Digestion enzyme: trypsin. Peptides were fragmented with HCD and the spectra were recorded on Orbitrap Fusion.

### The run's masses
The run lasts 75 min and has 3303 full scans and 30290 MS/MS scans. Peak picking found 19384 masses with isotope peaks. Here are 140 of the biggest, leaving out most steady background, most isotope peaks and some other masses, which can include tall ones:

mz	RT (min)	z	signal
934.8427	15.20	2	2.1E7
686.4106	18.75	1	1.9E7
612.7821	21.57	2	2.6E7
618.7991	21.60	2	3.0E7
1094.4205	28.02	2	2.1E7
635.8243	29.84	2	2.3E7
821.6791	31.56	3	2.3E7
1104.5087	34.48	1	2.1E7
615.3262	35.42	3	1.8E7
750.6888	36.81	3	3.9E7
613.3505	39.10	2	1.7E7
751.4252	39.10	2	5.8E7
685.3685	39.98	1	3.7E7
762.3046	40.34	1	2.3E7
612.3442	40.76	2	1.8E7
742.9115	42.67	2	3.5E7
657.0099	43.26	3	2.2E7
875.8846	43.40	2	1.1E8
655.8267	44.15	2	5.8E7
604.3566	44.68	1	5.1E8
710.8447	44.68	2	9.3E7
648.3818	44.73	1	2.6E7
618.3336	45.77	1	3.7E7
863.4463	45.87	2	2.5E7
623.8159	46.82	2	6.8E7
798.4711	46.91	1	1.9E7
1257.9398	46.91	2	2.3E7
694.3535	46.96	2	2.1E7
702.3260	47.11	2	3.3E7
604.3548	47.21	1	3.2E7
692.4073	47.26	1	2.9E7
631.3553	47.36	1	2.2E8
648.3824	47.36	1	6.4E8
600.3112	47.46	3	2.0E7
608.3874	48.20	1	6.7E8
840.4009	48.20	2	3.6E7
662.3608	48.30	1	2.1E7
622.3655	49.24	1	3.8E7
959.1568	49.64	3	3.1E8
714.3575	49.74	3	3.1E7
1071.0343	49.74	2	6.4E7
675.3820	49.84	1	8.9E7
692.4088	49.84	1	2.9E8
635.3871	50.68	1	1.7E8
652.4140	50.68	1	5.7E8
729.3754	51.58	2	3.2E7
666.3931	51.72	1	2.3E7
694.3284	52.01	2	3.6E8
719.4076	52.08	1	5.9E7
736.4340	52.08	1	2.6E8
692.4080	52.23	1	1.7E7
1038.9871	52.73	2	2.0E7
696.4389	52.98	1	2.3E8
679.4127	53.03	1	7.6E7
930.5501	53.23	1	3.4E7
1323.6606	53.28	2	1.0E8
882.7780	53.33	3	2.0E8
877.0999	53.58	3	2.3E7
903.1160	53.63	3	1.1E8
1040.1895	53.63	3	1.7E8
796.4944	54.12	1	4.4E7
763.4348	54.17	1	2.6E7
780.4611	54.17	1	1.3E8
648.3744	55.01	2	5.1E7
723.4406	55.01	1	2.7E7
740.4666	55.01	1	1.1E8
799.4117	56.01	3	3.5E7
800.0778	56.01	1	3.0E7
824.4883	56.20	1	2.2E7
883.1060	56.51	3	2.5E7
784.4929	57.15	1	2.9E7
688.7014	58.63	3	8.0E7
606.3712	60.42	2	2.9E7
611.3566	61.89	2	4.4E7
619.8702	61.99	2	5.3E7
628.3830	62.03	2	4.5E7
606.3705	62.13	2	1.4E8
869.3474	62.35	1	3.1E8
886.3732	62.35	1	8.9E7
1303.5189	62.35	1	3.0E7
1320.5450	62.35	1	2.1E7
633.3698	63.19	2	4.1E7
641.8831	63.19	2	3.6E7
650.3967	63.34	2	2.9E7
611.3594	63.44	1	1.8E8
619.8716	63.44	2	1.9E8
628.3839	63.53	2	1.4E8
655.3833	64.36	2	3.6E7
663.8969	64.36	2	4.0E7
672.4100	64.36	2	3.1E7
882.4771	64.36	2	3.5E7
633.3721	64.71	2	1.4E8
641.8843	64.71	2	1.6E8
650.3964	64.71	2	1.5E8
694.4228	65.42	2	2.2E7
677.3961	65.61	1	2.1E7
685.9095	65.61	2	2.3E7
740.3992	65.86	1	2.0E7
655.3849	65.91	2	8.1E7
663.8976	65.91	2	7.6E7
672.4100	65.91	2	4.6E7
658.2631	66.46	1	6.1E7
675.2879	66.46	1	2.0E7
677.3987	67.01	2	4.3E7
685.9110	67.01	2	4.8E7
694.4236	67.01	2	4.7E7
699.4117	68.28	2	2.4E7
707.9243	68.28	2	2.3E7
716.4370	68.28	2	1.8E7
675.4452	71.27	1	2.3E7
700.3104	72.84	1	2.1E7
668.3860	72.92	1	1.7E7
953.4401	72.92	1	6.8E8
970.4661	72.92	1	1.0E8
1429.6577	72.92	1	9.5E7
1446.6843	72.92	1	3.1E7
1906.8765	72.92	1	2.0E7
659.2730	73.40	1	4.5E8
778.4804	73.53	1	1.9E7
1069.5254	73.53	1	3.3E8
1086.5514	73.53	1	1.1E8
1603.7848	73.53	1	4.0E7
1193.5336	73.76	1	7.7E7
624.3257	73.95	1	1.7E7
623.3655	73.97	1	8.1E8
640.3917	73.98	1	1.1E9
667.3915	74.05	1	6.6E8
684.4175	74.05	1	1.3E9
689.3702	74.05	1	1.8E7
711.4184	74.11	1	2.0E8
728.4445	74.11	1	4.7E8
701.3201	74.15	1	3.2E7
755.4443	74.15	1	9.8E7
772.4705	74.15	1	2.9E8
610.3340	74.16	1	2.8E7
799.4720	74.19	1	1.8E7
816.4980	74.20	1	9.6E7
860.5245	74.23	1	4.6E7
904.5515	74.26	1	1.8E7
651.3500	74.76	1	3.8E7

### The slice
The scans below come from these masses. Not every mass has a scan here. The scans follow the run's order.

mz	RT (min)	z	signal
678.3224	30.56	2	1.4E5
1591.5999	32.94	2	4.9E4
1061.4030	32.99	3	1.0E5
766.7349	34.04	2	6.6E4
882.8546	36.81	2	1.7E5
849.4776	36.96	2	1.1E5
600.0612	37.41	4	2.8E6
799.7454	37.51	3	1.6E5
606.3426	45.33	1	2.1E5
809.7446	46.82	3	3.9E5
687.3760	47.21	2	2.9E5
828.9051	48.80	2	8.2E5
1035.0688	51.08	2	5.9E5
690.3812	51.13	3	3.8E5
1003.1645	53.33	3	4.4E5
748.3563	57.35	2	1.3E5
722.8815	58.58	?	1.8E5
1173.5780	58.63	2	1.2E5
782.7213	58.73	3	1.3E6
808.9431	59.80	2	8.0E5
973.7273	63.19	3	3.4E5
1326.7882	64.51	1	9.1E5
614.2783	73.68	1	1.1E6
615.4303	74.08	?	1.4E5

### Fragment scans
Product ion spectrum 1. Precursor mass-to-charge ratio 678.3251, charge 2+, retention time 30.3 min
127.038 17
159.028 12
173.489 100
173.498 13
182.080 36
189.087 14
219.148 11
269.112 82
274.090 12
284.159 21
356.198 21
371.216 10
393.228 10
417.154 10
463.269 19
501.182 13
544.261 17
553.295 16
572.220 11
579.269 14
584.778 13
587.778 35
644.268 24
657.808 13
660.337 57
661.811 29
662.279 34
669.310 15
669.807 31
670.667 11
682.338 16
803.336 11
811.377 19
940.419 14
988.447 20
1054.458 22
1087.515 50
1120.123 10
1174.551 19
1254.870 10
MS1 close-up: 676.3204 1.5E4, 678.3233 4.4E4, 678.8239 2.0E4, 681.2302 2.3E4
Putative peptide: TSLNEEEGKVSY [0.99]
Fragment ions:
127.038 17 ?
159.028 12 ?
173.489 100 ?
173.498 13 ?
182.080 36 y1+
189.087 14 b2+
219.148 11 ?
269.112 82 y2+
274.090 12 ?
284.159 21 b3-H2O+
356.198 21 ?
371.216 10 ?
393.228 10 ?
417.154 10 ?
463.269 19 ?
501.182 13 ?
544.261 17 b10++
553.295 16 y5+
572.220 11 ?
579.269 14 b11-NH3++
584.778 13 ?
587.778 35 b11++
644.268 24 ?
657.808 13 ?
660.337 57 ?
661.811 29 ?
662.279 34 ?
669.310 15 prec-H2O++
669.807 31 prec-NH3++
670.667 11 ?
682.338 16 y6+
803.336 11 b7+
811.377 19 y7+
940.419 14 y8+
988.447 20 b9+
1054.458 22 y9+
1087.515 50 b10+
1120.123 10 ?
1174.551 19 b11+
1254.870 10 ?

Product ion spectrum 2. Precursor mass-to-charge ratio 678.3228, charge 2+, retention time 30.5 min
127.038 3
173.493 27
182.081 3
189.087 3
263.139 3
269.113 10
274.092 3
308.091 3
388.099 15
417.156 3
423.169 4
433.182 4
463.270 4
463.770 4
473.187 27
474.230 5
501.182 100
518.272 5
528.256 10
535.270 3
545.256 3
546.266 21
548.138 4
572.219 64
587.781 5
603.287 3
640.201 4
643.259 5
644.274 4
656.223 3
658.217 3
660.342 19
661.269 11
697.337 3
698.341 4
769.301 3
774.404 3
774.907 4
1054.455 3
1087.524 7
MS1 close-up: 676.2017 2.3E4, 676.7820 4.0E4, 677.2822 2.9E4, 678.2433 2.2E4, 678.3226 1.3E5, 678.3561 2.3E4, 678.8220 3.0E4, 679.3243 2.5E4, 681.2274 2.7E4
The same precursor as scan 1 and at about the same time. Recurring here: that scan's b2+, b10+, b11++, y1+, y2+ and y9+.
Putative peptide: TSLNEEEGKVSY [0.75]
Fragment ions:
127.038 3 ?
173.493 27 ?
182.081 3 y1+
189.087 3 b2+
263.139 3 ?
269.113 10 y2+
274.092 3 ?
308.091 3 ?
388.099 15 ?
417.156 3 ?
423.169 4 ?
433.182 4 ?
463.270 4 ?
463.770 4 ?
473.187 27 ?
474.230 5 ?
501.182 100 ?
518.272 5 ?
528.256 10 ?
535.270 3 ?
545.256 3 b5+
546.266 21 ?
548.138 4 ?
572.219 64 ?
587.781 5 b11++
603.287 3 ?
640.201 4 ?
643.259 5 ?
644.274 4 ?
656.223 3 ?
658.217 3 ?
660.342 19 ?
661.269 11 ?
697.337 3 ?
698.341 4 ?
769.301 3 ?
774.404 3 ?
774.907 4 ?
1054.455 3 y9+
1087.524 7 b10+

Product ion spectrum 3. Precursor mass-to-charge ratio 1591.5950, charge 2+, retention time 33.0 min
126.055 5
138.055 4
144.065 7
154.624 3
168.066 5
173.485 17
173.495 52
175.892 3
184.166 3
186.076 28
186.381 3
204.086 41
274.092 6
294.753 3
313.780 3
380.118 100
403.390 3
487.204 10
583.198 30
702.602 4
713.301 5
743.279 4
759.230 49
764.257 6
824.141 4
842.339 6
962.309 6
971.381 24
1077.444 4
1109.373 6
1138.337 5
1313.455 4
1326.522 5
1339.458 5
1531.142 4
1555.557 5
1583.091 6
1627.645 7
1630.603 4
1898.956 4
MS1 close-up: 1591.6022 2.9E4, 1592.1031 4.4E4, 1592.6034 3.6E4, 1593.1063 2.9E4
Putative peptide: VEEEPEEEPEETAEDTTEDTEQDEDEE [0.90]
Fragment ions:
126.055 5 ?
138.055 4 ?
144.065 7 ?
154.624 3 ?
168.066 5 ?
173.485 17 ?
173.495 52 ?
175.892 3 ?
184.166 3 ?
186.076 28 ?
186.381 3 ?
204.086 41 ?
274.092 6 ?
294.753 3 ?
313.780 3 ?
380.118 100 ?
403.390 3 ?
487.204 10 b4+
583.198 30 ?
702.602 4 ?
713.301 5 b6+
743.279 4 ?
759.230 49 ?
764.257 6 y6+
824.141 4 ?
842.339 6 b7+
962.309 6 ?
971.381 24 b8+
1077.444 4 ?
1109.373 6 y9+
1138.337 5 ?
1313.455 4 ?
1326.522 5 b11+
1339.458 5 y11+
1531.142 4 ?
1555.557 5 ?
1583.091 6 prec-NH3++
1627.645 7 b14+
1630.603 4 ?
1898.956 4 ?

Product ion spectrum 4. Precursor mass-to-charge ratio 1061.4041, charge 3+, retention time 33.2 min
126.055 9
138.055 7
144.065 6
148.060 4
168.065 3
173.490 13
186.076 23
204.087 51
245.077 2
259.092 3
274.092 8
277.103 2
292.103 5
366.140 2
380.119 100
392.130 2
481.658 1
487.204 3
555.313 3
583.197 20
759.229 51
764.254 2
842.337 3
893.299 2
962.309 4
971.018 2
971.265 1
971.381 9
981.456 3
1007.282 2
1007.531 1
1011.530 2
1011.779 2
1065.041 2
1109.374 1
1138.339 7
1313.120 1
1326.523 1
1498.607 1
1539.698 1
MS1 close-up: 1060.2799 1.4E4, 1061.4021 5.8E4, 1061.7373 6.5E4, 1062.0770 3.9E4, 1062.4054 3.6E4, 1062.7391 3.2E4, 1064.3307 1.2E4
The same neutral mass as scan 3, at another charge and at about the same time. Recurring here: scan 3's b4+, b7+, b8+, b11+, y6+ and y9+.
Putative peptide: VEEEPEEEPEETAEDTTEDTEQDEDEE [0.90]
Fragment ions:
126.055 9 ?
138.055 7 ?
144.065 6 ?
148.060 4 y1+
168.065 3 ?
173.490 13 ?
186.076 23 ?
204.087 51 ?
245.077 2 ?
259.092 3 y2-H2O+
274.092 8 ?
277.103 2 y2+
292.103 5 ?
366.140 2 ?
380.119 100 ?
392.130 2 y3+
481.658 1 ?
487.204 3 b4+
555.313 3 ?
583.197 20 ?
759.229 51 ?
764.254 2 y6+
842.337 3 b7+
893.299 2 y7+
962.309 4 ?
971.018 2 ?
971.265 1 ?
971.381 9 b8+
981.456 3 ?
1007.282 2 ?
1007.531 1 ?
1011.530 2 ?
1011.779 2 ?
1065.041 2 ?
1109.374 1 y9+
1138.339 7 ?
1313.120 1 ?
1326.523 1 b11+
1498.607 1 b13+
1539.698 1 ?

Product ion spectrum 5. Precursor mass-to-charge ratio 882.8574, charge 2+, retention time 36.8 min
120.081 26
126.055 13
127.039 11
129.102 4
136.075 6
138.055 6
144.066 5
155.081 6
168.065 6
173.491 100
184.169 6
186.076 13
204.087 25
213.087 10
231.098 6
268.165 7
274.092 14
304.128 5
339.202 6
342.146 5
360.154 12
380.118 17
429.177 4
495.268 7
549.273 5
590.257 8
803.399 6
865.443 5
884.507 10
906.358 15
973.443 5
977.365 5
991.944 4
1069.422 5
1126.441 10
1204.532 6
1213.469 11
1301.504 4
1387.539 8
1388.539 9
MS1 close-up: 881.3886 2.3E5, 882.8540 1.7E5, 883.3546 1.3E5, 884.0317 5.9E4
Putative peptide: ETFSSSGYGGSDHTDFA [0.90]
Fragment ions:
120.081 26 F immonium
126.055 13 ?
127.039 11 ?
129.102 4 ?
136.075 6 Y immonium
138.055 6 ?
144.066 5 ?
155.081 6 ?
168.065 6 ?
173.491 100 ?
184.169 6 ?
186.076 13 ?
204.087 25 ?
213.087 10 b2-H2O+
231.098 6 b2+
268.165 7 ?
274.092 14 ?
304.128 5 ?
339.202 6 ?
342.146 5 ?
360.154 12 b3-H2O+
380.118 17 ?
429.177 4 ?
495.268 7 ?
549.273 5 ?
590.257 8 y5+
803.399 6 ?
865.443 5 ?
884.507 10 ?
906.358 15 y9+
973.443 5 ?
977.365 5 ?
991.944 4 ?
1069.422 5 y10+
1126.441 10 y11+
1204.532 6 ?
1213.469 11 y12+
1301.504 4 ?
1387.539 8 y14+
1388.539 9 y14+ 13C

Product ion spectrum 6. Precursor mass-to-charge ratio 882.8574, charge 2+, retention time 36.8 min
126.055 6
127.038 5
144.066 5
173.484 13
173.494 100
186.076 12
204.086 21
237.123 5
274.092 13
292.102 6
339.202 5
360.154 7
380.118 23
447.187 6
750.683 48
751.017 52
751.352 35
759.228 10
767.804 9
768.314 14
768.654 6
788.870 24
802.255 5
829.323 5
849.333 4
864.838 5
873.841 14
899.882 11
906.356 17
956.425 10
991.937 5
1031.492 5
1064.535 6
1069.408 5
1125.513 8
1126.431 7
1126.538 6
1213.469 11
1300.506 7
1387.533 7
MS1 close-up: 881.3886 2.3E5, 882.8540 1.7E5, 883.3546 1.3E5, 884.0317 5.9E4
The same precursor as scan 5 and at about the same time. Recurring here: scan 5's y9+, y10+, y11+, y12+ and y14+.
Putative peptide: ETFSSSGYGGSDHTDFA [0.99]
Fragment ions:
126.055 6 ?
127.038 5 ?
144.066 5 ?
173.484 13 ?
173.494 100 ?
186.076 12 ?
204.086 21 ?
237.123 5 y2+
274.092 13 ?
292.102 6 ?
339.202 5 ?
360.154 7 b3-H2O+
380.118 23 ?
447.187 6 b4-H2O+
750.683 48 ?
751.017 52 ?
751.352 35 ?
759.228 10 ?
767.804 9 y15++
768.314 14 ?
768.654 6 ?
788.870 24 ?
802.255 5 ?
829.323 5 b16-H2O++
849.333 4 y8+
864.838 5 ?
873.841 14 prec-H2O++
899.882 11 ?
906.356 17 y9+
956.425 10 ?
991.937 5 ?
1031.492 5 ?
1064.535 6 ?
1069.408 5 y10+
1125.513 8 ?
1126.431 7 y11+
1126.538 6 ?
1213.469 11 y12+
1300.506 7 y13+
1387.533 7 y14+

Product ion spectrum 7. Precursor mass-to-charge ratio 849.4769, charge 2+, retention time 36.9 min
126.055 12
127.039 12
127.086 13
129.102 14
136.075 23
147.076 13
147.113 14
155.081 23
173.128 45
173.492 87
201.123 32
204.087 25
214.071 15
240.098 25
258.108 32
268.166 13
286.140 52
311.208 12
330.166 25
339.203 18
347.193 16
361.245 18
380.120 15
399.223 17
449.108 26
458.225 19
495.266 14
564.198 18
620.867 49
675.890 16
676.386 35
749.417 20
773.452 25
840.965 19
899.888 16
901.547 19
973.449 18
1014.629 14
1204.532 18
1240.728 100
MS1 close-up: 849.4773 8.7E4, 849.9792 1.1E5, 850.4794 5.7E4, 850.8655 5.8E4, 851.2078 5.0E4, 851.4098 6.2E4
Putative peptide: SIEQPEIKGNQITIK [0.99]
Fragment ions:
126.055 12 ?
127.039 12 ?
127.086 13 ?
129.102 14 y1-H2O+
136.075 23 ?
147.076 13 ?
147.113 14 y1+
155.081 23 ?
173.128 45 a2+
173.492 87 ?
201.123 32 b2+
204.087 25 ?
214.071 15 ?
240.098 25 int(EQ-H2O)
258.108 32 int(EQ)
268.166 13 ?
286.140 52 ?
311.208 12 ?
330.166 25 b3+
339.203 18 ?
347.193 16 ?
361.245 18 y3+
380.120 15 ?
399.223 17 ?
449.108 26 ?
458.225 19 b4+
495.266 14 ?
564.198 18 ?
620.867 49 y11++
675.890 16 y12-H2O++
676.386 35 y12-NH3++
749.417 20 y13++
773.452 25 y7+
840.965 19 prec-NH3++
899.888 16 ?
901.547 19 y8+
973.449 18 ?
1014.629 14 y9+
1204.532 18 ?
1240.728 100 y11+

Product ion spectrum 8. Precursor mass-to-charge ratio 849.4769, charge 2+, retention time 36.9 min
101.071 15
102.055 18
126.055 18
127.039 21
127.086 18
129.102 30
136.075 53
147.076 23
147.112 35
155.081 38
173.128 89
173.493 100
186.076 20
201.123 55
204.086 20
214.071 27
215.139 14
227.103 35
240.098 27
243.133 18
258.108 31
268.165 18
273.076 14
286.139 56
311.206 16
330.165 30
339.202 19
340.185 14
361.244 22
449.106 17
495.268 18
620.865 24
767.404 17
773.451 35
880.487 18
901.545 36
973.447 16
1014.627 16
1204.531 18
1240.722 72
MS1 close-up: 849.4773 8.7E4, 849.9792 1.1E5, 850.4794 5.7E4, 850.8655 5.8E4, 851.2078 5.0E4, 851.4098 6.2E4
Same precursor as scan 7 and at about the same time. Recurring here: that scan's b3+, y1+, y3+, y7+, y8+, y9+, y11+ and y11++.
Putative peptide: SIEQPEIKGNQITIK [0.99]
Fragment ions:
101.071 15 Q immonium
102.055 18 E immonium
126.055 18 ?
127.039 21 ?
127.086 18 ?
129.102 30 y1-H2O+
136.075 53 ?
147.076 23 ?
147.112 35 y1+
155.081 38 ?
173.128 89 a2+
173.493 100 ?
186.076 20 ?
201.123 55 b2+
204.086 20 ?
214.071 27 ?
215.139 14 ?
227.103 35 ?
240.098 27 ?
243.133 18 ?
258.108 31 ?
268.165 18 ?
273.076 14 ?
286.139 56 ?
311.206 16 ?
330.165 30 b3+
339.202 19 ?
340.185 14 int(PEI)
361.244 22 y3+
449.106 17 ?
495.268 18 ?
620.865 24 y11++
767.404 17 ?
773.451 35 y7+
880.487 18 ?
901.545 36 y8+
973.447 16 ?
1014.627 16 y9+
1204.531 18 ?
1240.722 72 y11+

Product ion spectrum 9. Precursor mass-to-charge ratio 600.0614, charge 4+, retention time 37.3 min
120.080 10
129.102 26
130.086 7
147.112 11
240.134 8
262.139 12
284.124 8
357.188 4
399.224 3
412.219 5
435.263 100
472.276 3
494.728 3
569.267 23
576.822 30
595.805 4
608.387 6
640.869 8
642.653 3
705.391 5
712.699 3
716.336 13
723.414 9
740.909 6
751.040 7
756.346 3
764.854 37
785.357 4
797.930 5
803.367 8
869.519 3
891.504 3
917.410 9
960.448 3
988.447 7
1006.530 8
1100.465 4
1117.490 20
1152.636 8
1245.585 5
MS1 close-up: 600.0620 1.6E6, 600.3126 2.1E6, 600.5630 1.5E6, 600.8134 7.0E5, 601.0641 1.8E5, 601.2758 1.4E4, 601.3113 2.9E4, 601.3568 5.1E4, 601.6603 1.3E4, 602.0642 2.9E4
Putative peptide: AREPDFSNAEKPADIRQPIDK [0.99]
Fragment ions:
120.080 10 F immonium
129.102 26 y1-H2O+
130.086 7 y1-NH3+
147.112 11 y1+
240.134 8 ?
262.139 12 y2+
284.124 8 int(PAD)
357.188 4 b3+
399.224 3 ?
412.219 5 int(KPAD)
435.263 100 y7++
472.276 3 y4+
494.728 3 b9++
569.267 23 b5+
576.822 30 y10++
595.805 4 prec-NH3++++
608.387 6 ?
640.869 8 y11++
642.653 3 b17+++
705.391 5 y12++
712.699 3 b19+++
716.336 13 b6+
723.414 9 ?
740.909 6 y13++
751.040 7 b20+++
756.346 3 b14-NH3++
764.854 37 b14++
785.357 4 b7-H2O+
797.930 5 y14++
803.367 8 b7+
869.519 3 y7+
891.504 3 ?
917.410 9 b8+
960.448 3 a9+
988.447 7 b9+
1006.530 8 ?
1100.465 4 b10-NH3+
1117.490 20 b10+
1152.636 8 y10+
1245.585 5 b11+

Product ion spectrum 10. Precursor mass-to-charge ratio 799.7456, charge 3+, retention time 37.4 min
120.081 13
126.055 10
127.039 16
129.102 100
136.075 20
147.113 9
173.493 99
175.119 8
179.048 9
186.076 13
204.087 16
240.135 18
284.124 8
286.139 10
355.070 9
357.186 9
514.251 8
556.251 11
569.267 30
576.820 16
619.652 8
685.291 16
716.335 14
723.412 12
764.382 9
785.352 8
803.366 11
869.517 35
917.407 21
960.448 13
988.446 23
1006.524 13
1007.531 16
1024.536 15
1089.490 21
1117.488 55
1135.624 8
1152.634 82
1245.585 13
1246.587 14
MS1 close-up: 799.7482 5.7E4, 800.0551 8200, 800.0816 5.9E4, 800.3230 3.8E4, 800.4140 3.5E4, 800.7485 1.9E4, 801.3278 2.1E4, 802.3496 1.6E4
Same neutral mass as scan 9, in a different charge state and at about the same time. The peaks in common include scan 9's b8+, b9+, b10+, b11+, y1+, y7+, y10+ and y10++.
Putative peptide: AREPDFSNAEKPADIRQPIDK [0.99]
Fragment ions:
120.081 13 F immonium
126.055 10 ?
127.039 16 ?
129.102 100 y1-H2O+
136.075 20 ?
147.113 9 y1+
173.493 99 ?
175.119 8 ?
179.048 9 ?
186.076 13 ?
204.087 16 ?
240.135 18 ?
284.124 8 int(PAD)
286.139 10 ?
355.070 9 ?
357.186 9 b3+
514.251 8 ?
556.251 11 ?
569.267 30 b5+
576.820 16 y10++
619.652 8 ?
685.291 16 ?
716.335 14 b6+
723.412 12 ?
764.382 9 ?
785.352 8 b7-H2O+
803.366 11 b7+
869.517 35 y7+
917.407 21 b8+
960.448 13 a9+
988.446 23 b9+
1006.524 13 ?
1007.531 16 ?
1024.536 15 ?
1089.490 21 a10+
1117.488 55 b10+
1135.624 8 ?
1152.634 82 y10+
1245.585 13 b11+
1246.587 14 b11+ 13C

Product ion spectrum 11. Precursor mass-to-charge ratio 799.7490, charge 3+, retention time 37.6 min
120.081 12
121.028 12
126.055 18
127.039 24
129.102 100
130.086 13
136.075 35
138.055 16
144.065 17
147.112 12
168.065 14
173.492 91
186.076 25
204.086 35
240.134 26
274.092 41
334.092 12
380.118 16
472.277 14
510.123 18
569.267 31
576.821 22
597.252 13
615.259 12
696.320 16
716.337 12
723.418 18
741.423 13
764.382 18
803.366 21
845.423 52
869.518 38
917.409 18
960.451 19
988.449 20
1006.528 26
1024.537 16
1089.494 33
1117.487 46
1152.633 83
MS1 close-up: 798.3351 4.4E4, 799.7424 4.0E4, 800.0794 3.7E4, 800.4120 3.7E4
Same neutral mass as scan 9, in a different charge state and at about the same time. The peaks in common include that scan's b8+, b9+, b10+, y1+, y4+, y7+, y10+ and y10++.
Putative peptide: AREPDFSNAEKPADIRQPIDK [0.99]
Fragment ions:
120.081 12 F immonium
121.028 12 ?
126.055 18 ?
127.039 24 ?
129.102 100 y1-H2O+
130.086 13 y1-NH3+
136.075 35 ?
138.055 16 ?
144.065 17 ?
147.112 12 y1+
168.065 14 ?
173.492 91 ?
186.076 25 ?
204.086 35 ?
240.134 26 ?
274.092 41 ?
334.092 12 ?
380.118 16 ?
472.277 14 y4+
510.123 18 ?
569.267 31 b5+
576.821 22 y10++
597.252 13 ?
615.259 12 ?
696.320 16 ?
716.337 12 b6+
723.418 18 ?
741.423 13 ?
764.382 18 ?
803.366 21 b7+
845.423 52 ?
869.518 38 y7+
917.409 18 b8+
960.451 19 a9+
988.449 20 b9+
1006.528 26 ?
1024.537 16 ?
1089.494 33 a10+
1117.487 46 b10+
1152.633 83 y10+

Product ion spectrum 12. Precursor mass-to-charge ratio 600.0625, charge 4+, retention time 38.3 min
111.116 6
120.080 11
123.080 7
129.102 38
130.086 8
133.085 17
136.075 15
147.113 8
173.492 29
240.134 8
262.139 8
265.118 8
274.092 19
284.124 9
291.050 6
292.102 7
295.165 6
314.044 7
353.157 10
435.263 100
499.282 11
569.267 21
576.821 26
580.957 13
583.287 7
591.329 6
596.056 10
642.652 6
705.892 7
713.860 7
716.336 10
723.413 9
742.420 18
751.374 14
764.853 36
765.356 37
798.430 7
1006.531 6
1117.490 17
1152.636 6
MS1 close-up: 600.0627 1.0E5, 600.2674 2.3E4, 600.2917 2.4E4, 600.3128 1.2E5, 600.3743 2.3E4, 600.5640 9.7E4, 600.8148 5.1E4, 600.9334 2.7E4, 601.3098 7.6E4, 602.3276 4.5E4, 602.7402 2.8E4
Same neutral mass as scan 11, in a different charge state. Shared peaks include scan 11's b5+, b6+, b10+, y1+, y10+ and y10++.
Putative peptide: AREPDFSNAEKPADIRQPIDK [0.90]
Fragment ions:
111.116 6 ?
120.080 11 F immonium
123.080 7 ?
129.102 38 y1-H2O+
130.086 8 y1-NH3+
133.085 17 ?
136.075 15 ?
147.113 8 y1+
173.492 29 ?
240.134 8 ?
262.139 8 y2+
265.118 8 ?
274.092 19 ?
284.124 9 int(PAD)
291.050 6 ?
292.102 7 ?
295.165 6 ?
314.044 7 ?
353.157 10 ?
435.263 100 y7++
499.282 11 ?
569.267 21 b5+
576.821 26 y10++
580.957 13 ?
583.287 7 ?
591.329 6 ?
596.056 10 ?
642.652 6 b17+++
705.892 7 ?
713.860 7 ?
716.336 10 b6+
723.413 9 ?
742.420 18 ?
751.374 14 ?
764.853 36 b14++
765.356 37 b14++ 13C
798.430 7 ?
1006.531 6 ?
1117.490 17 b10+
1152.636 6 y10+

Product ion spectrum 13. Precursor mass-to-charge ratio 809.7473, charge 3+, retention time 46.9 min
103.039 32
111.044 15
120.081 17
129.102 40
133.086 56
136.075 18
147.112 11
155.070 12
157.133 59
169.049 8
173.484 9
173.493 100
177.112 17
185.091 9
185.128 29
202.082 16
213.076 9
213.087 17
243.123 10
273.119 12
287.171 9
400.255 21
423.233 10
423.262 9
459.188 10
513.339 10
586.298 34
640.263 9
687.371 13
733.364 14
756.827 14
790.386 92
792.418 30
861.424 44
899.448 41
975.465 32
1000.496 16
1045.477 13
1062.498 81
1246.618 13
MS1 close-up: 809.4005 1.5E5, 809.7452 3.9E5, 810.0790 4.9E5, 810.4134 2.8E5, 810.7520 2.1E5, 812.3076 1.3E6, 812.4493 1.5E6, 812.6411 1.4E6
Putative peptide: TGKILAQGFGPDNQTPDYTYLK [0.90]
Fragment ions:
103.039 32 ?
111.044 15 ?
120.081 17 F immonium
129.102 40 y1-H2O+
133.086 56 ?
136.075 18 Y immonium
147.112 11 y1+
155.070 12 ?
157.133 59 ?
169.049 8 ?
173.484 9 ?
173.493 100 ?
177.112 17 ?
185.091 9 ?
185.128 29 ?
202.082 16 ?
213.076 9 ?
213.087 17 ?
243.123 10 ?
273.119 12 ?
287.171 9 b3+
400.255 21 b4+
423.233 10 ?
423.262 9 y3+
459.188 10 ?
513.339 10 b5+
586.298 34 ?
640.263 9 int(PDYTY)
687.371 13 y5+
733.364 14 ?
756.827 14 ?
790.386 92 ?
792.418 30 ?
861.424 44 ?
899.448 41 y7+
975.465 32 ?
1000.496 16 y8+
1045.477 13 ?
1062.498 81 ?
1246.618 13 ?

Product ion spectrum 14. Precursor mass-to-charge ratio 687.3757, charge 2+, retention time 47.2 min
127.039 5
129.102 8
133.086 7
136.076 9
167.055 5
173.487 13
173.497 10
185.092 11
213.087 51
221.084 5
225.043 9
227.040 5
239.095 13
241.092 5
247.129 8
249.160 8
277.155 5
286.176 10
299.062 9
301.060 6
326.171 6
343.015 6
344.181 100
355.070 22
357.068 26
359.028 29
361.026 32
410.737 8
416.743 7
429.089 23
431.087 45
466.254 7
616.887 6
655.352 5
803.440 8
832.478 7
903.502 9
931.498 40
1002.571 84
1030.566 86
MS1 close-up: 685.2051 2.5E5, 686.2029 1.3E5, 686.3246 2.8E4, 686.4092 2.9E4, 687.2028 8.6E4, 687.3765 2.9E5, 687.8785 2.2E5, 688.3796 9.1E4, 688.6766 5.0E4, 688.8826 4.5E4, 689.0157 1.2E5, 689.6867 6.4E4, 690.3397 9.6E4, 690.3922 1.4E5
Putative peptide: LYLREQQVPDL [0.99]
Fragment ions:
127.039 5 ?
129.102 8 ?
133.086 7 ?
136.076 9 Y immonium
167.055 5 ?
173.487 13 ?
173.497 10 ?
185.092 11 ?
213.087 51 ?
221.084 5 ?
225.043 9 ?
227.040 5 ?
239.095 13 ?
241.092 5 ?
247.129 8 y2+
249.160 8 a2+
277.155 5 b2+
286.176 10 ?
299.062 9 ?
301.060 6 ?
326.171 6 y3-H2O+
343.015 6 ?
344.181 100 y3+
355.070 22 ?
357.068 26 ?
359.028 29 ?
361.026 32 ?
410.737 8 ?
416.743 7 ?
429.089 23 ?
431.087 45 ?
466.254 7 b7++
616.887 6 ?
655.352 5 ?
803.440 8 b6+
832.478 7 ?
903.502 9 a7+
931.498 40 b7+
1002.571 84 a8+
1030.566 86 b8+

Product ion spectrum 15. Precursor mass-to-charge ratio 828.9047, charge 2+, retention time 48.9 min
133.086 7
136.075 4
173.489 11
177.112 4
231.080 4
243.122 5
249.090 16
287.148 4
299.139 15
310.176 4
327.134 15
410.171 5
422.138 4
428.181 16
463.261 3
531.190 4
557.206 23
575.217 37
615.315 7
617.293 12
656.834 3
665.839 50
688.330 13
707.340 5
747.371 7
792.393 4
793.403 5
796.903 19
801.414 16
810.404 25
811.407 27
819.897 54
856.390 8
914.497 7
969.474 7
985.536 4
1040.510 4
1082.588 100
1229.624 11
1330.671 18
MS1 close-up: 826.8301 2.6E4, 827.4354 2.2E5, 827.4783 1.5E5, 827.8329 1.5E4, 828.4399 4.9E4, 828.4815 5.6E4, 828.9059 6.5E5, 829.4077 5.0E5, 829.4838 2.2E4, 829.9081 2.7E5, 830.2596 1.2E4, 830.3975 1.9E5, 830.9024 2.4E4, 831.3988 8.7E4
Putative peptide: YYTM[Oxidation]PALLAGSYYK [0.99]
Fragment ions:
133.086 7 ?
136.075 4 Y immonium
173.489 11 ?
177.112 4 ?
231.080 4 int(TM[Oxidation]-H2O)
243.122 5 ?
249.090 16 int(TM[Oxidation])
287.148 4 ?
299.139 15 a2+
310.176 4 y2+
327.134 15 b2+
410.171 5 b3-H2O+
422.138 4 ?
428.181 16 b3+
463.261 3 ?
531.190 4 ?
557.206 23 b4-H2O+
575.217 37 b4+
615.315 7 y11++
617.293 12 y5+
656.834 3 y12-H2O++
665.839 50 y12++
688.330 13 y6+
707.340 5 ?
747.371 7 y13++
792.393 4 b7-CH4SO+
793.403 5 ?
796.903 19 prec-CH4SO++
801.414 16 y7+
810.404 25 ?
811.407 27 ?
819.897 54 prec-H2O++
856.390 8 b7+
914.497 7 y8+
969.474 7 b8+
985.536 4 y9+
1040.510 4 b9+
1082.588 100 y10+
1229.624 11 y11+
1330.671 18 y12+

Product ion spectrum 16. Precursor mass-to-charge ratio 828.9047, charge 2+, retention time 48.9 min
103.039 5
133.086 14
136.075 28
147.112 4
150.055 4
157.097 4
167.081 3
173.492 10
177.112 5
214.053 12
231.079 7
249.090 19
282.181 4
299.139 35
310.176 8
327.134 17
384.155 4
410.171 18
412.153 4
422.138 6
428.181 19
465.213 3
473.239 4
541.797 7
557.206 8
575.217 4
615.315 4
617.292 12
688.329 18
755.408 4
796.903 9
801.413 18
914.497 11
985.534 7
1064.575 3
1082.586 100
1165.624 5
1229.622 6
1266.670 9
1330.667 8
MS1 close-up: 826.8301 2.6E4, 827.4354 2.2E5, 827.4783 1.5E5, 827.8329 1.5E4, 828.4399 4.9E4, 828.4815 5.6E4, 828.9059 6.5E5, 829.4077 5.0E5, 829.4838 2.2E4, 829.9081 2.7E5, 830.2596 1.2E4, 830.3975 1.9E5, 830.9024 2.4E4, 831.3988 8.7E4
Same precursor as scan 15 and at about the same time. The peaks in common include scan 15's y6+, y7+, y8+, y9+, y10+, y11+, y11++ and y12+.
Putative peptide: YYTM[Oxidation]PALLAGSYYK [0.99]
Fragment ions:
103.039 5 ?
133.086 14 ?
136.075 28 Y immonium
147.112 4 y1+
150.055 4 ?
157.097 4 ?
167.081 3 ?
173.492 10 ?
177.112 5 ?
214.053 12 ?
231.079 7 int(TM[Oxidation]-H2O)
249.090 19 int(TM[Oxidation])
282.181 4 int(PAL)
299.139 35 a2+
310.176 8 y2+
327.134 17 b2+
384.155 4 ?
410.171 18 b3-H2O+
412.153 4 int(YTM[Oxidation])
422.138 6 ?
428.181 19 b3+
465.213 3 ?
473.239 4 y3+
541.797 7 y10++
557.206 8 b4-H2O+
575.217 4 b4+
615.315 4 y11++
617.292 12 y5+
688.329 18 y6+
755.408 4 ?
796.903 9 prec-CH4SO++
801.413 18 y7+
914.497 11 y8+
985.534 7 y9+
1064.575 3 y10-H2O+
1082.586 100 y10+
1165.624 5 y11-CH4SO+
1229.622 6 y11+
1266.670 9 y12-CH4SO+
1330.667 8 y12+

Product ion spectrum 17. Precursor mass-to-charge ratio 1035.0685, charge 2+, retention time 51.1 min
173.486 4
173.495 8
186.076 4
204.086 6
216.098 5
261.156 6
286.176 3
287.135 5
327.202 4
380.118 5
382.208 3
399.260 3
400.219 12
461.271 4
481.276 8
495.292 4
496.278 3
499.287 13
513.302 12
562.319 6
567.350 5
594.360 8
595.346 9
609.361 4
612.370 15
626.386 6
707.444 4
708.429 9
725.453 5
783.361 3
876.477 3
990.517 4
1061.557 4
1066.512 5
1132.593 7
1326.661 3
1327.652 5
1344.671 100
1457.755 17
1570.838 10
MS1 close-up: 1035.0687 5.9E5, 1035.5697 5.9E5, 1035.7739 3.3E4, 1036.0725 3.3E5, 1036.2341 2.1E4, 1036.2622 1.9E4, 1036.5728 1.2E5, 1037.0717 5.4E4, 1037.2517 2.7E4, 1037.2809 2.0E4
Putative peptide: LVNTALLPDAANSNITSIGGK [0.99]
Fragment ions:
173.486 4 ?
173.495 8 ?
186.076 4 ?
204.086 6 ?
216.098 5 int(NT)
261.156 6 y3+
286.176 3 int(TAL)
287.135 5 int(NTA)
327.202 4 b3+
380.118 5 ?
382.208 3 ?
399.260 3 int(TALL)
400.219 12 int(NTAL)
461.271 4 y5+
481.276 8 b5-H2O+
495.292 4 ?
496.278 3 ?
499.287 13 b5+
513.302 12 ?
562.319 6 y6+
567.350 5 ?
594.360 8 b6-H2O+
595.346 9 b6-NH3+
609.361 4 ?
612.370 15 b6+
626.386 6 ?
707.444 4 b7-H2O+
708.429 9 b7-NH3+
725.453 5 b7+
783.361 3 ?
876.477 3 y9+
990.517 4 y10+
1061.557 4 y11+
1066.512 5 ?
1132.593 7 y12+
1326.661 3 y14-H2O+
1327.652 5 y14-NH3+
1344.671 100 y14+
1457.755 17 y15+
1570.838 10 y16+

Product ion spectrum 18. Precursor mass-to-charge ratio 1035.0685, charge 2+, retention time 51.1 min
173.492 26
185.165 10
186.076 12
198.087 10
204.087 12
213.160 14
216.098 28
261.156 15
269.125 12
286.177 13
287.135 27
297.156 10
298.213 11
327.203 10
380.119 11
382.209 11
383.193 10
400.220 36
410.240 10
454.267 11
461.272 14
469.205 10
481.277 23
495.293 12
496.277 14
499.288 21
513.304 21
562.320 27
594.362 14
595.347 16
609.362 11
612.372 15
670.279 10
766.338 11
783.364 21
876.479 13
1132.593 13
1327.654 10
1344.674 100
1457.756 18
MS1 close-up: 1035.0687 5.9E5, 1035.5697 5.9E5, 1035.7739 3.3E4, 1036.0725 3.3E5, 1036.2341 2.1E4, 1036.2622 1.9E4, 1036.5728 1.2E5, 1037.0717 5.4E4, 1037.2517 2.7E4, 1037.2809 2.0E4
The same precursor as scan 17 and at about the same time. The peaks in common include scan 17's b6+, y3+, y5+, y6+, y9+, y12+, y14+ and y15+.
Putative peptide: LVNTALLPDAANSNITSIGGK [0.99]
Fragment ions:
173.492 26 ?
185.165 10 a2+
186.076 12 ?
198.087 10 int(NT-H2O)
204.087 12 ?
213.160 14 b2+
216.098 28 int(NT)
261.156 15 y3+
269.125 12 int(NTA-H2O)
286.177 13 int(TAL)
287.135 27 int(NTA)
297.156 10 ?
298.213 11 int(ALL)
327.203 10 b3+
380.119 11 ?
382.209 11 ?
383.193 10 ?
400.220 36 int(NTAL)
410.240 10 b4-H2O+
454.267 11 ?
461.272 14 y5+
469.205 10 int(PDAAN)
481.277 23 b5-H2O+
495.293 12 ?
496.277 14 ?
499.288 21 b5+
513.304 21 ?
562.320 27 y6+
594.362 14 b6-H2O+
595.347 16 b6-NH3+
609.362 11 ?
612.372 15 b6+
670.279 10 ?
766.338 11 ?
783.364 21 ?
876.479 13 y9+
1132.593 13 y12+
1327.654 10 y14-NH3+
1344.674 100 y14+
1457.756 18 y15+

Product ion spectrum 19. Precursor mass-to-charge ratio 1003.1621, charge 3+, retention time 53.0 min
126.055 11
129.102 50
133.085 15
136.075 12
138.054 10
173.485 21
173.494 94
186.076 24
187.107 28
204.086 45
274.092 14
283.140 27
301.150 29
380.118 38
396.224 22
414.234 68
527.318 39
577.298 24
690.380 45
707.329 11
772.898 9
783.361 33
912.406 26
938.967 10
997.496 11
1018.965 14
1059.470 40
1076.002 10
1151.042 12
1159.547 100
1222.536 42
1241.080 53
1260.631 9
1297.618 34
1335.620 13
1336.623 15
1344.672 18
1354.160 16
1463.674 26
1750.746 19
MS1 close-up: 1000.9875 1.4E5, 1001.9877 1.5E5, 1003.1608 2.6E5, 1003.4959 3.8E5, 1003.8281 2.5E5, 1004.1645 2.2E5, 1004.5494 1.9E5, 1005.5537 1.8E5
Putative peptide: DGKILYPALSAKGDDGALYFEGTEGTYR [0.90]
Fragment ions:
126.055 11 ?
129.102 50 ?
133.085 15 ?
136.075 12 Y immonium
138.054 10 ?
173.485 21 ?
173.494 94 ?
186.076 24 ?
187.107 28 ?
204.086 45 ?
274.092 14 ?
283.140 27 b3-H2O+
301.150 29 b3+
380.118 38 ?
396.224 22 b4-H2O+
414.234 68 b4+
527.318 39 b5+
577.298 24 ?
690.380 45 b6+
707.329 11 ?
772.898 9 b15++
783.361 33 y7+
912.406 26 y8+
938.967 10 ?
997.496 11 ?
1018.965 14 y19++
1059.470 40 y9+
1076.002 10 ?
1151.042 12 y22-NH3++
1159.547 100 y22++
1222.536 42 y10+
1241.080 53 y23++
1260.631 9 ?
1297.618 34 y24++
1335.620 13 y11+
1336.623 15 y11+ 13C
1344.672 18 ?
1354.160 16 y25++
1463.674 26 y13+
1750.746 19 y16+

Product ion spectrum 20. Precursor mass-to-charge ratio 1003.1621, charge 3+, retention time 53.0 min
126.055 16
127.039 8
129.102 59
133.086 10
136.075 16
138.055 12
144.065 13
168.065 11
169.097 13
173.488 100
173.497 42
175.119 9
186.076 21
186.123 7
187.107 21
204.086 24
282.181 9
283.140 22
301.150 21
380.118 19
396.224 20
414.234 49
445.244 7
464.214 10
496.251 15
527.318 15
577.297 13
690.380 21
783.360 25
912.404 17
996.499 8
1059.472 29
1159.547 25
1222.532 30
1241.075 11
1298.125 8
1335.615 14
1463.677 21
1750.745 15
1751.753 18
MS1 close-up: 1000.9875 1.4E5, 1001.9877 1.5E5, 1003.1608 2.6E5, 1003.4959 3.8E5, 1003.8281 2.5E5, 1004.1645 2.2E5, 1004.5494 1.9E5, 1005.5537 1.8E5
The same precursor as scan 19 and at about the same time. Recurring here: scan 19's y8+, y9+, y10+, y11+, y13+, y16+, y22++ and y23++.
Putative peptide: DGKILYPALSAKGDDGALYFEGTEGTYR [0.90]
Fragment ions:
126.055 16 ?
127.039 8 ?
129.102 59 ?
133.086 10 ?
136.075 16 Y immonium
138.055 12 ?
144.065 13 ?
168.065 11 ?
169.097 13 int(PA)
173.488 100 ?
173.497 42 ?
175.119 9 y1+
186.076 21 ?
186.123 7 int(GK)
187.107 21 ?
204.086 24 ?
282.181 9 int(PAL)
283.140 22 b3-H2O+
301.150 21 b3+
380.118 19 ?
396.224 20 b4-H2O+
414.234 49 b4+
445.244 7 int(LYPA)
464.214 10 ?
496.251 15 y4+
527.318 15 b5+
577.297 13 ?
690.380 21 b6+
783.360 25 y7+
912.404 17 y8+
996.499 8 ?
1059.472 29 y9+
1159.547 25 y22++
1222.532 30 y10+
1241.075 11 y23++
1298.125 8 ?
1335.615 14 y11+
1463.677 21 y13+
1750.745 15 y16+
1751.753 18 y16+ 13C

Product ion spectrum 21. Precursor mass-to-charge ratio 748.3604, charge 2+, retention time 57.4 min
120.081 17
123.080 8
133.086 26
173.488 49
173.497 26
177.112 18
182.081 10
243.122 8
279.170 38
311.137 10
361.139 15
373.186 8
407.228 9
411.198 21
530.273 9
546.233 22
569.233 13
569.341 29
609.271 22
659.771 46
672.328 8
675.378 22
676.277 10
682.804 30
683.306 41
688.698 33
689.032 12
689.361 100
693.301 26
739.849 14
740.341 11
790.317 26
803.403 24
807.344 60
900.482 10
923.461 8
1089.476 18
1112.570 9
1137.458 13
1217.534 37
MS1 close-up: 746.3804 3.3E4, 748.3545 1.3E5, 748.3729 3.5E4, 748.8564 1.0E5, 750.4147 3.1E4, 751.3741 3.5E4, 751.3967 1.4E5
Putative peptide: M[Oxidation]GAGNVFNPGQQFI [0.80]
Fragment ions:
120.081 17 F immonium
123.080 8 ?
133.086 26 ?
173.488 49 ?
173.497 26 ?
177.112 18 ?
182.081 10 ?
243.122 8 ?
279.170 38 y2+
311.137 10 ?
361.139 15 ?
373.186 8 ?
407.228 9 y3+
411.198 21 int(PGQQ)
530.273 9 ?
546.233 22 b6+
569.233 13 ?
569.341 29 ?
609.271 22 ?
659.771 46 ?
672.328 8 y6-NH3+
675.378 22 ?
676.277 10 b7-NH3+
682.804 30 ?
683.306 41 ?
688.698 33 ?
689.032 12 ?
689.361 100 y6+
693.301 26 b7+
739.849 14 ?
740.341 11 ?
790.317 26 b8-NH3+
803.403 24 y7+
807.344 60 b8+
900.482 10 ?
923.461 8 ?
1089.476 18 b11+
1112.570 9 ?
1137.458 13 ?
1217.534 37 b12+

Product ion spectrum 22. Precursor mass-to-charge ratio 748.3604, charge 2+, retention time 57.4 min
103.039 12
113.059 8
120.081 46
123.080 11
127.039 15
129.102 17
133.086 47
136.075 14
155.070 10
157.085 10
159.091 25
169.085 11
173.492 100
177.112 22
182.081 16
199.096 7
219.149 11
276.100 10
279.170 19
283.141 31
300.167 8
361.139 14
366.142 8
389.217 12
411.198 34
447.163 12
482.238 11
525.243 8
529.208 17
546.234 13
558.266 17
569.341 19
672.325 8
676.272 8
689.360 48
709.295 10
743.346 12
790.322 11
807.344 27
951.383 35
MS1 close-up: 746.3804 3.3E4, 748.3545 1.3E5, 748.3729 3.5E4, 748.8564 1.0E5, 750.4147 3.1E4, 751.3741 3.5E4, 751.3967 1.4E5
Putative peptide: M[Oxidation]GAGNVFNPGQQFI [0.80]
Fragment ions:
103.039 12 ?
113.059 8 ?
120.081 46 F immonium
123.080 11 ?
127.039 15 ?
129.102 17 ?
133.086 47 ?
136.075 14 ?
155.070 10 ?
157.085 10 ?
159.091 25 ?
169.085 11 ?
173.492 100 ?
177.112 22 ?
182.081 16 ?
199.096 7 ?
219.149 11 ?
276.100 10 b3+
279.170 19 y2+
283.141 31 int(PGQ)
300.167 8 ?
361.139 14 ?
366.142 8 ?
389.217 12 y3-H2O+
411.198 34 int(PGQQ)
447.163 12 b5+
482.238 11 b6-CH4SO+
525.243 8 ?
529.208 17 b6-NH3+
546.234 13 b6+
558.266 17 int(PGQQF)
569.341 19 ?
672.325 8 ?
676.272 8 b7-NH3+
689.360 48 y6+
709.295 10 ?
743.346 12 b8-CH4SO+
790.322 11 b8-NH3+
807.344 27 b8+
951.383 35 ?

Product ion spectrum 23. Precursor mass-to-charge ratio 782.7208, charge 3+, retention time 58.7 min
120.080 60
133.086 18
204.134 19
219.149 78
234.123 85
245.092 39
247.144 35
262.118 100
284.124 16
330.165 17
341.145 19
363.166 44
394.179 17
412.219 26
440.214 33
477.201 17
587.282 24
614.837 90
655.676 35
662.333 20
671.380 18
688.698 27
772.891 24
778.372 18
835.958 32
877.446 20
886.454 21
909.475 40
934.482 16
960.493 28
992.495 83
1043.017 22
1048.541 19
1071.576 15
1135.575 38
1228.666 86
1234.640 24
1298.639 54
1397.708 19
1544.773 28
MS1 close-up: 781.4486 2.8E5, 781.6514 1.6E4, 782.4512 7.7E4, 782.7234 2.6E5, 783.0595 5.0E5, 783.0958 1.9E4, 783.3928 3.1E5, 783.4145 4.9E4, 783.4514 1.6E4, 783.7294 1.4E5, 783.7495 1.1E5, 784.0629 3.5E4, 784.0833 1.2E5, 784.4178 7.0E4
Putative peptide: NFTPDAGVFVYSGDEAIM[Oxidation]KLR [0.90]
Fragment ions:
120.080 60 F immonium
133.086 18 ?
204.134 19 ?
219.149 78 int(VF-CO)
234.123 85 a2+
245.092 39 b2-NH3+
247.144 35 int(VF)
262.118 100 b2+
284.124 16 int(PDA)
330.165 17 ?
341.145 19 int(PDAG)
363.166 44 b3+
394.179 17 ?
412.219 26 ?
440.214 33 int(PDAGV)
477.201 17 ?
587.282 24 int(PDAGVF)
614.837 90 ?
655.676 35 ?
662.333 20 ?
671.380 18 ?
688.698 27 ?
772.891 24 y13++
778.372 18 ?
835.958 32 ?
877.446 20 y16-H2O++
886.454 21 y16++
909.475 40 ?
934.482 16 ?
960.493 28 y18-CH4SO++
992.495 83 y18++
1043.017 22 y19++
1048.541 19 y9+
1071.576 15 y10-CH4SO+
1135.575 38 y10+
1228.666 86 ?
1234.640 24 y11-CH4SO+
1298.639 54 y11+
1397.708 19 y12+
1544.773 28 y13+

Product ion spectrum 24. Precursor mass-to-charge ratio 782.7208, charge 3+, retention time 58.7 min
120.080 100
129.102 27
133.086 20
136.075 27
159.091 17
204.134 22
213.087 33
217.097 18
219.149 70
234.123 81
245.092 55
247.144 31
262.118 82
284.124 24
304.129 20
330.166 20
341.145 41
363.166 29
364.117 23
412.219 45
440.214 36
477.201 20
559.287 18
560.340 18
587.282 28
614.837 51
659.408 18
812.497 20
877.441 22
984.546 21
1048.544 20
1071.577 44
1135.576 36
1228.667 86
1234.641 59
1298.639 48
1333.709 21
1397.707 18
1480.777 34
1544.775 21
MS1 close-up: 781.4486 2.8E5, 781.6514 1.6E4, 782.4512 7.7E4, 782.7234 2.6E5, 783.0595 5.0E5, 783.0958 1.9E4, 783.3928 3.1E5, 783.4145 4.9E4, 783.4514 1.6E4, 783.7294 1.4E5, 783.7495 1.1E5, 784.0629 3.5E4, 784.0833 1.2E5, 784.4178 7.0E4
Same precursor as scan 23 and at about the same time. Recurring here: that scan's b2+, b3+, y9+, y10+, y11+, y12+ and y13+.
Putative peptide: NFTPDAGVFVYSGDEAIM[Oxidation]KLR [0.90]
Fragment ions:
120.080 100 F immonium
129.102 27 ?
133.086 20 ?
136.075 27 Y immonium
159.091 17 ?
204.134 22 ?
213.087 33 ?
217.097 18 ?
219.149 70 ?
234.123 81 a2+
245.092 55 b2-NH3+
247.144 31 ?
262.118 82 b2+
284.124 24 int(PDA)
304.129 20 ?
330.166 20 ?
341.145 41 int(PDAG)
363.166 29 b3+
364.117 23 ?
412.219 45 ?
440.214 36 int(PDAGV)
477.201 20 ?
559.287 18 y10-H2O++
560.340 18 ?
587.282 28 int(PDAGVF)
614.837 51 ?
659.408 18 ?
812.497 20 y7-CH4SO+
877.441 22 ?
984.546 21 y9-CH4SO+
1048.544 20 y9+
1071.577 44 y10-CH4SO+
1135.576 36 y10+
1228.667 86 ?
1234.641 59 y11-CH4SO+
1298.639 48 y11+
1333.709 21 y12-CH4SO+
1397.707 18 y12+
1480.777 34 y13-CH4SO+
1544.775 21 y13+

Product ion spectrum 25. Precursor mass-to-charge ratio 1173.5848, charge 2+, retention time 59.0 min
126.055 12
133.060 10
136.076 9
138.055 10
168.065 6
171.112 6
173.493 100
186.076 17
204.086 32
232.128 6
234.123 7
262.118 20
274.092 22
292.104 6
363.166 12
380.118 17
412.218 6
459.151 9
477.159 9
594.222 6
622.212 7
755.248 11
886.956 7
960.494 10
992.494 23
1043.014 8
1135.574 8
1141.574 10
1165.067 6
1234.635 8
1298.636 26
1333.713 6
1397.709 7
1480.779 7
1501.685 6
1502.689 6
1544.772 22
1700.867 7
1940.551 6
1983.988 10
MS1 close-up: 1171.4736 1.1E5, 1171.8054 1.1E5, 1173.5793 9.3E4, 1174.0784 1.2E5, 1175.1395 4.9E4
The same neutral mass as scan 23, in a different charge state and at about the same time. The peaks in common include that scan's b2+, b3+, y10+, y11+, y12+, y13+, y18++ and y19++.
Putative peptide: NFTPDAGVFVYSGDEAIM[Oxidation]KLR [0.90]
Fragment ions:
126.055 12 ?
133.060 10 ?
136.076 9 Y immonium
138.055 10 ?
168.065 6 ?
171.112 6 ?
173.493 100 ?
186.076 17 ?
204.086 32 ?
232.128 6 ?
234.123 7 a2+
262.118 20 b2+
274.092 22 ?
292.104 6 ?
363.166 12 b3+
380.118 17 ?
412.218 6 ?
459.151 9 ?
477.159 9 ?
594.222 6 ?
622.212 7 ?
755.248 11 ?
886.956 7 ?
960.494 10 y18-CH4SO++
992.494 23 y18++
1043.014 8 y19++
1135.574 8 y10+
1141.574 10 prec-CH4SO++
1165.067 6 prec-NH3++
1234.635 8 y11-CH4SO+
1298.636 26 y11+
1333.713 6 y12-CH4SO+
1397.709 7 y12+
1480.779 7 y13-CH4SO+
1501.685 6 ?
1502.689 6 ?
1544.772 22 y13+
1700.867 7 y15+
1940.551 6 ?
1983.988 10 y18+

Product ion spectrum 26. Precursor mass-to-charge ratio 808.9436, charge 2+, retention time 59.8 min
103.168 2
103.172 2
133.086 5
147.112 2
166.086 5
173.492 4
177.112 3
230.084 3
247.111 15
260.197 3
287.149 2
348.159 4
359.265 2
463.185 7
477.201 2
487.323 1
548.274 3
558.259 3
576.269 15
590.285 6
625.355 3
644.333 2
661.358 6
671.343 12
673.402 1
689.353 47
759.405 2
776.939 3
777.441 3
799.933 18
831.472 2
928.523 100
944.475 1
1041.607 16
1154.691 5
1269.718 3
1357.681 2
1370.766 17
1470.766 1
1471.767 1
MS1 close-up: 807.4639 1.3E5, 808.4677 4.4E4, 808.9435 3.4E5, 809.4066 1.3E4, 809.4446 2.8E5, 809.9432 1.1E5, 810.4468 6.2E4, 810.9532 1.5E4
Putative peptide: VM[Oxidation]TDLLPGTWQVLK [0.99]
Fragment ions:
103.168 2 ?
103.172 2 ?
133.086 5 ?
147.112 2 y1+
166.086 5 ?
173.492 4 ?
177.112 3 ?
230.084 3 ?
247.111 15 b2+
260.197 3 y2+
287.149 2 ?
348.159 4 b3+
359.265 2 y3+
463.185 7 b4+
477.201 2 int(M[Oxidation]TDL)
487.323 1 y4+
548.274 3 a5+
558.259 3 b5-H2O+
576.269 15 b5+
590.285 6 ?
625.355 3 b6-CH4SO+
644.333 2 ?
661.358 6 a6+
671.343 12 b6-H2O+
673.402 1 y5+
689.353 47 b6+
759.405 2 y13++
776.939 3 prec-CH4SO++
777.441 3 prec-CH4SO++ 13C
799.933 18 prec-H2O++
831.472 2 y7+
928.523 100 y8+
944.475 1 b9+
1041.607 16 y9+
1154.691 5 y10+
1269.718 3 y11+
1357.681 2 b12+
1370.766 17 y12+
1470.766 1 b13+
1471.767 1 b13+ 13C

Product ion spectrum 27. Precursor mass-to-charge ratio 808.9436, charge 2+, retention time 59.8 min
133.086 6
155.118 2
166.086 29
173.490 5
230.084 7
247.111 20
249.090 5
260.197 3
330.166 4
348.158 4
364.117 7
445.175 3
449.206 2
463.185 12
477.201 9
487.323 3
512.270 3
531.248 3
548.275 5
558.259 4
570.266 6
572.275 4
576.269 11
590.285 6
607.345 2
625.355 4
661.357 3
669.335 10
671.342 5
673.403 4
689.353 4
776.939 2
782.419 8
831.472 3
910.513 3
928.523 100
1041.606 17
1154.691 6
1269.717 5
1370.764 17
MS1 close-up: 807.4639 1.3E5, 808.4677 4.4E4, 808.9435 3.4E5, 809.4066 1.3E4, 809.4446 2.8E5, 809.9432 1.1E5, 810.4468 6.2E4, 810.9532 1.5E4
The same precursor as scan 26 and at about the same time. Shared peaks include scan 26's y4+, y5+, y7+, y8+, y9+, y10+, y11+ and y12+.
Putative peptide: VM[Oxidation]TDLLPGTWQVLK [0.99]
Fragment ions:
133.086 6 ?
155.118 2 ?
166.086 29 ?
173.490 5 ?
230.084 7 ?
247.111 20 b2+
249.090 5 int(M[Oxidation]T)
260.197 3 y2+
330.166 4 int(TDL)
348.158 4 b3+
364.117 7 int(M[Oxidation]TD)
445.175 3 b4-H2O+
449.206 2 ?
463.185 12 b4+
477.201 9 int(M[Oxidation]TDL)
487.323 3 y4+
512.270 3 b5-CH4SO+
531.248 3 ?
548.275 5 a5+
558.259 4 b5-H2O+
570.266 6 int(PGTWQ)
572.275 4 ?
576.269 11 b5+
590.285 6 ?
607.345 2 ?
625.355 4 b6-CH4SO+
661.357 3 a6+
669.335 10 int(PGTWQV)
671.342 5 b6-H2O+
673.403 4 y5+
689.353 4 b6+
776.939 2 prec-CH4SO++
782.419 8 ?
831.472 3 y7+
910.513 3 y8-H2O+
928.523 100 y8+
1041.606 17 y9+
1154.691 6 y10+
1269.717 5 y11+
1370.764 17 y12+

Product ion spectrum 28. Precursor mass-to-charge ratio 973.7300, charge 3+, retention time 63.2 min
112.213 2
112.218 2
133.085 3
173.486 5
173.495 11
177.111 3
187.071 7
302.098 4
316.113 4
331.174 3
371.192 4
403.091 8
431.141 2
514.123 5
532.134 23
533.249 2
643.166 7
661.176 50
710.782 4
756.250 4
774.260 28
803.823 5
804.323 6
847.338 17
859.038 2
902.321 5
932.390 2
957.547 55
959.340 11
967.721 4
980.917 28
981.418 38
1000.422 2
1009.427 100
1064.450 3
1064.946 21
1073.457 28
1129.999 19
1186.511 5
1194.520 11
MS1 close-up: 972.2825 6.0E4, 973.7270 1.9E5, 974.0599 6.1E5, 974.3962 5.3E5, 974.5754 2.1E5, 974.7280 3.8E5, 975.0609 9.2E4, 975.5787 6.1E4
Putative peptide: C[Pyro-carbamidomethyl]SDGEELQGPGLSWGDFGDWSDHC[Carbamidomethyl]PK [0.35]
Fragment ions:
112.213 2 ?
112.218 2 ?
133.085 3 ?
173.486 5 ?
173.495 11 ?
177.111 3 ?
187.071 7 int(GE)
302.098 4 int(DGE)
316.113 4 int(GEE)
331.174 3 ?
371.192 4 int(ELQ)
403.091 8 b4+
431.141 2 int(DGEE)
514.123 5 b5-H2O+
532.134 23 b5+
533.249 2 ?
643.166 7 b6-H2O+
661.176 50 b6+
710.782 4 y12++
756.250 4 b7-H2O+
774.260 28 b7+
803.823 5 y13++
804.323 6 y13++ 13C
847.338 17 y14++
859.038 2 ?
902.321 5 b8+
932.390 2 y16++
957.547 55 ?
959.340 11 b9+
967.721 4 prec-H2O+++
980.917 28 y17++
981.418 38 y17++ 13C
1000.422 2 y18-H2O++
1009.427 100 y18++
1064.450 3 y19-H2O++
1064.946 21 y19-NH3++
1073.457 28 y19++
1129.999 19 y20++
1186.511 5 ?
1194.520 11 y21++

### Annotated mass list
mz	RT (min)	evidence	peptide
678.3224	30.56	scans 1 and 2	TSLNEEEGKVSY
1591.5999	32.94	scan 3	VEEEPEEEPEETAEDTTEDTEQDEDEE
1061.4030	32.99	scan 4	VEEEPEEEPEETAEDTTEDTEQDEDEE
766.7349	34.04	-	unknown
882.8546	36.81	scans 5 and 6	ETFSSSGYGGSDHTDFA
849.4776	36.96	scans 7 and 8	SIEQPEIKGNQITIK
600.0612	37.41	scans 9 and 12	AREPDFSNAEKPADIRQPIDK
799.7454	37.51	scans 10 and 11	AREPDFSNAEKPADIRQPIDK
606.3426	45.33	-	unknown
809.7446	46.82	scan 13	TGKILAQGFGPDNQTPDYTYLK
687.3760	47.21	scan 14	LYLREQQVPDL
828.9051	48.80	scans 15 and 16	YYTM[Oxidation]PALLAGSYYK
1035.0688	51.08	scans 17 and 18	LVNTALLPDAANSNITSIGGK
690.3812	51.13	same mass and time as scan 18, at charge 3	LVNTALLPDAANSNITSIGGK
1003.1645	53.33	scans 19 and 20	DGKILYPALSAKGDDGALYFEGTEGTYR
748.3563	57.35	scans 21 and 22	M[Oxidation]GAGNVFNPGQQFI (uncertain)
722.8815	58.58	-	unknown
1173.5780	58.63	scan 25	NFTPDAGVFVYSGDEAIM[Oxidation]KLR
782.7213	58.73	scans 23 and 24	NFTPDAGVFVYSGDEAIM[Oxidation]KLR
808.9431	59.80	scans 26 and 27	VM[Oxidation]TDLLPGTWQVLK
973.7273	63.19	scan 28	C[Pyro-carbamidomethyl]SDGEELQGPGLSWGDFGDWSDHC[Carbamidomethyl]PK (only a guess)
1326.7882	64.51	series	probably a PEG-type polymer or detergent, in a series 44.026 Da apart in neutral mass
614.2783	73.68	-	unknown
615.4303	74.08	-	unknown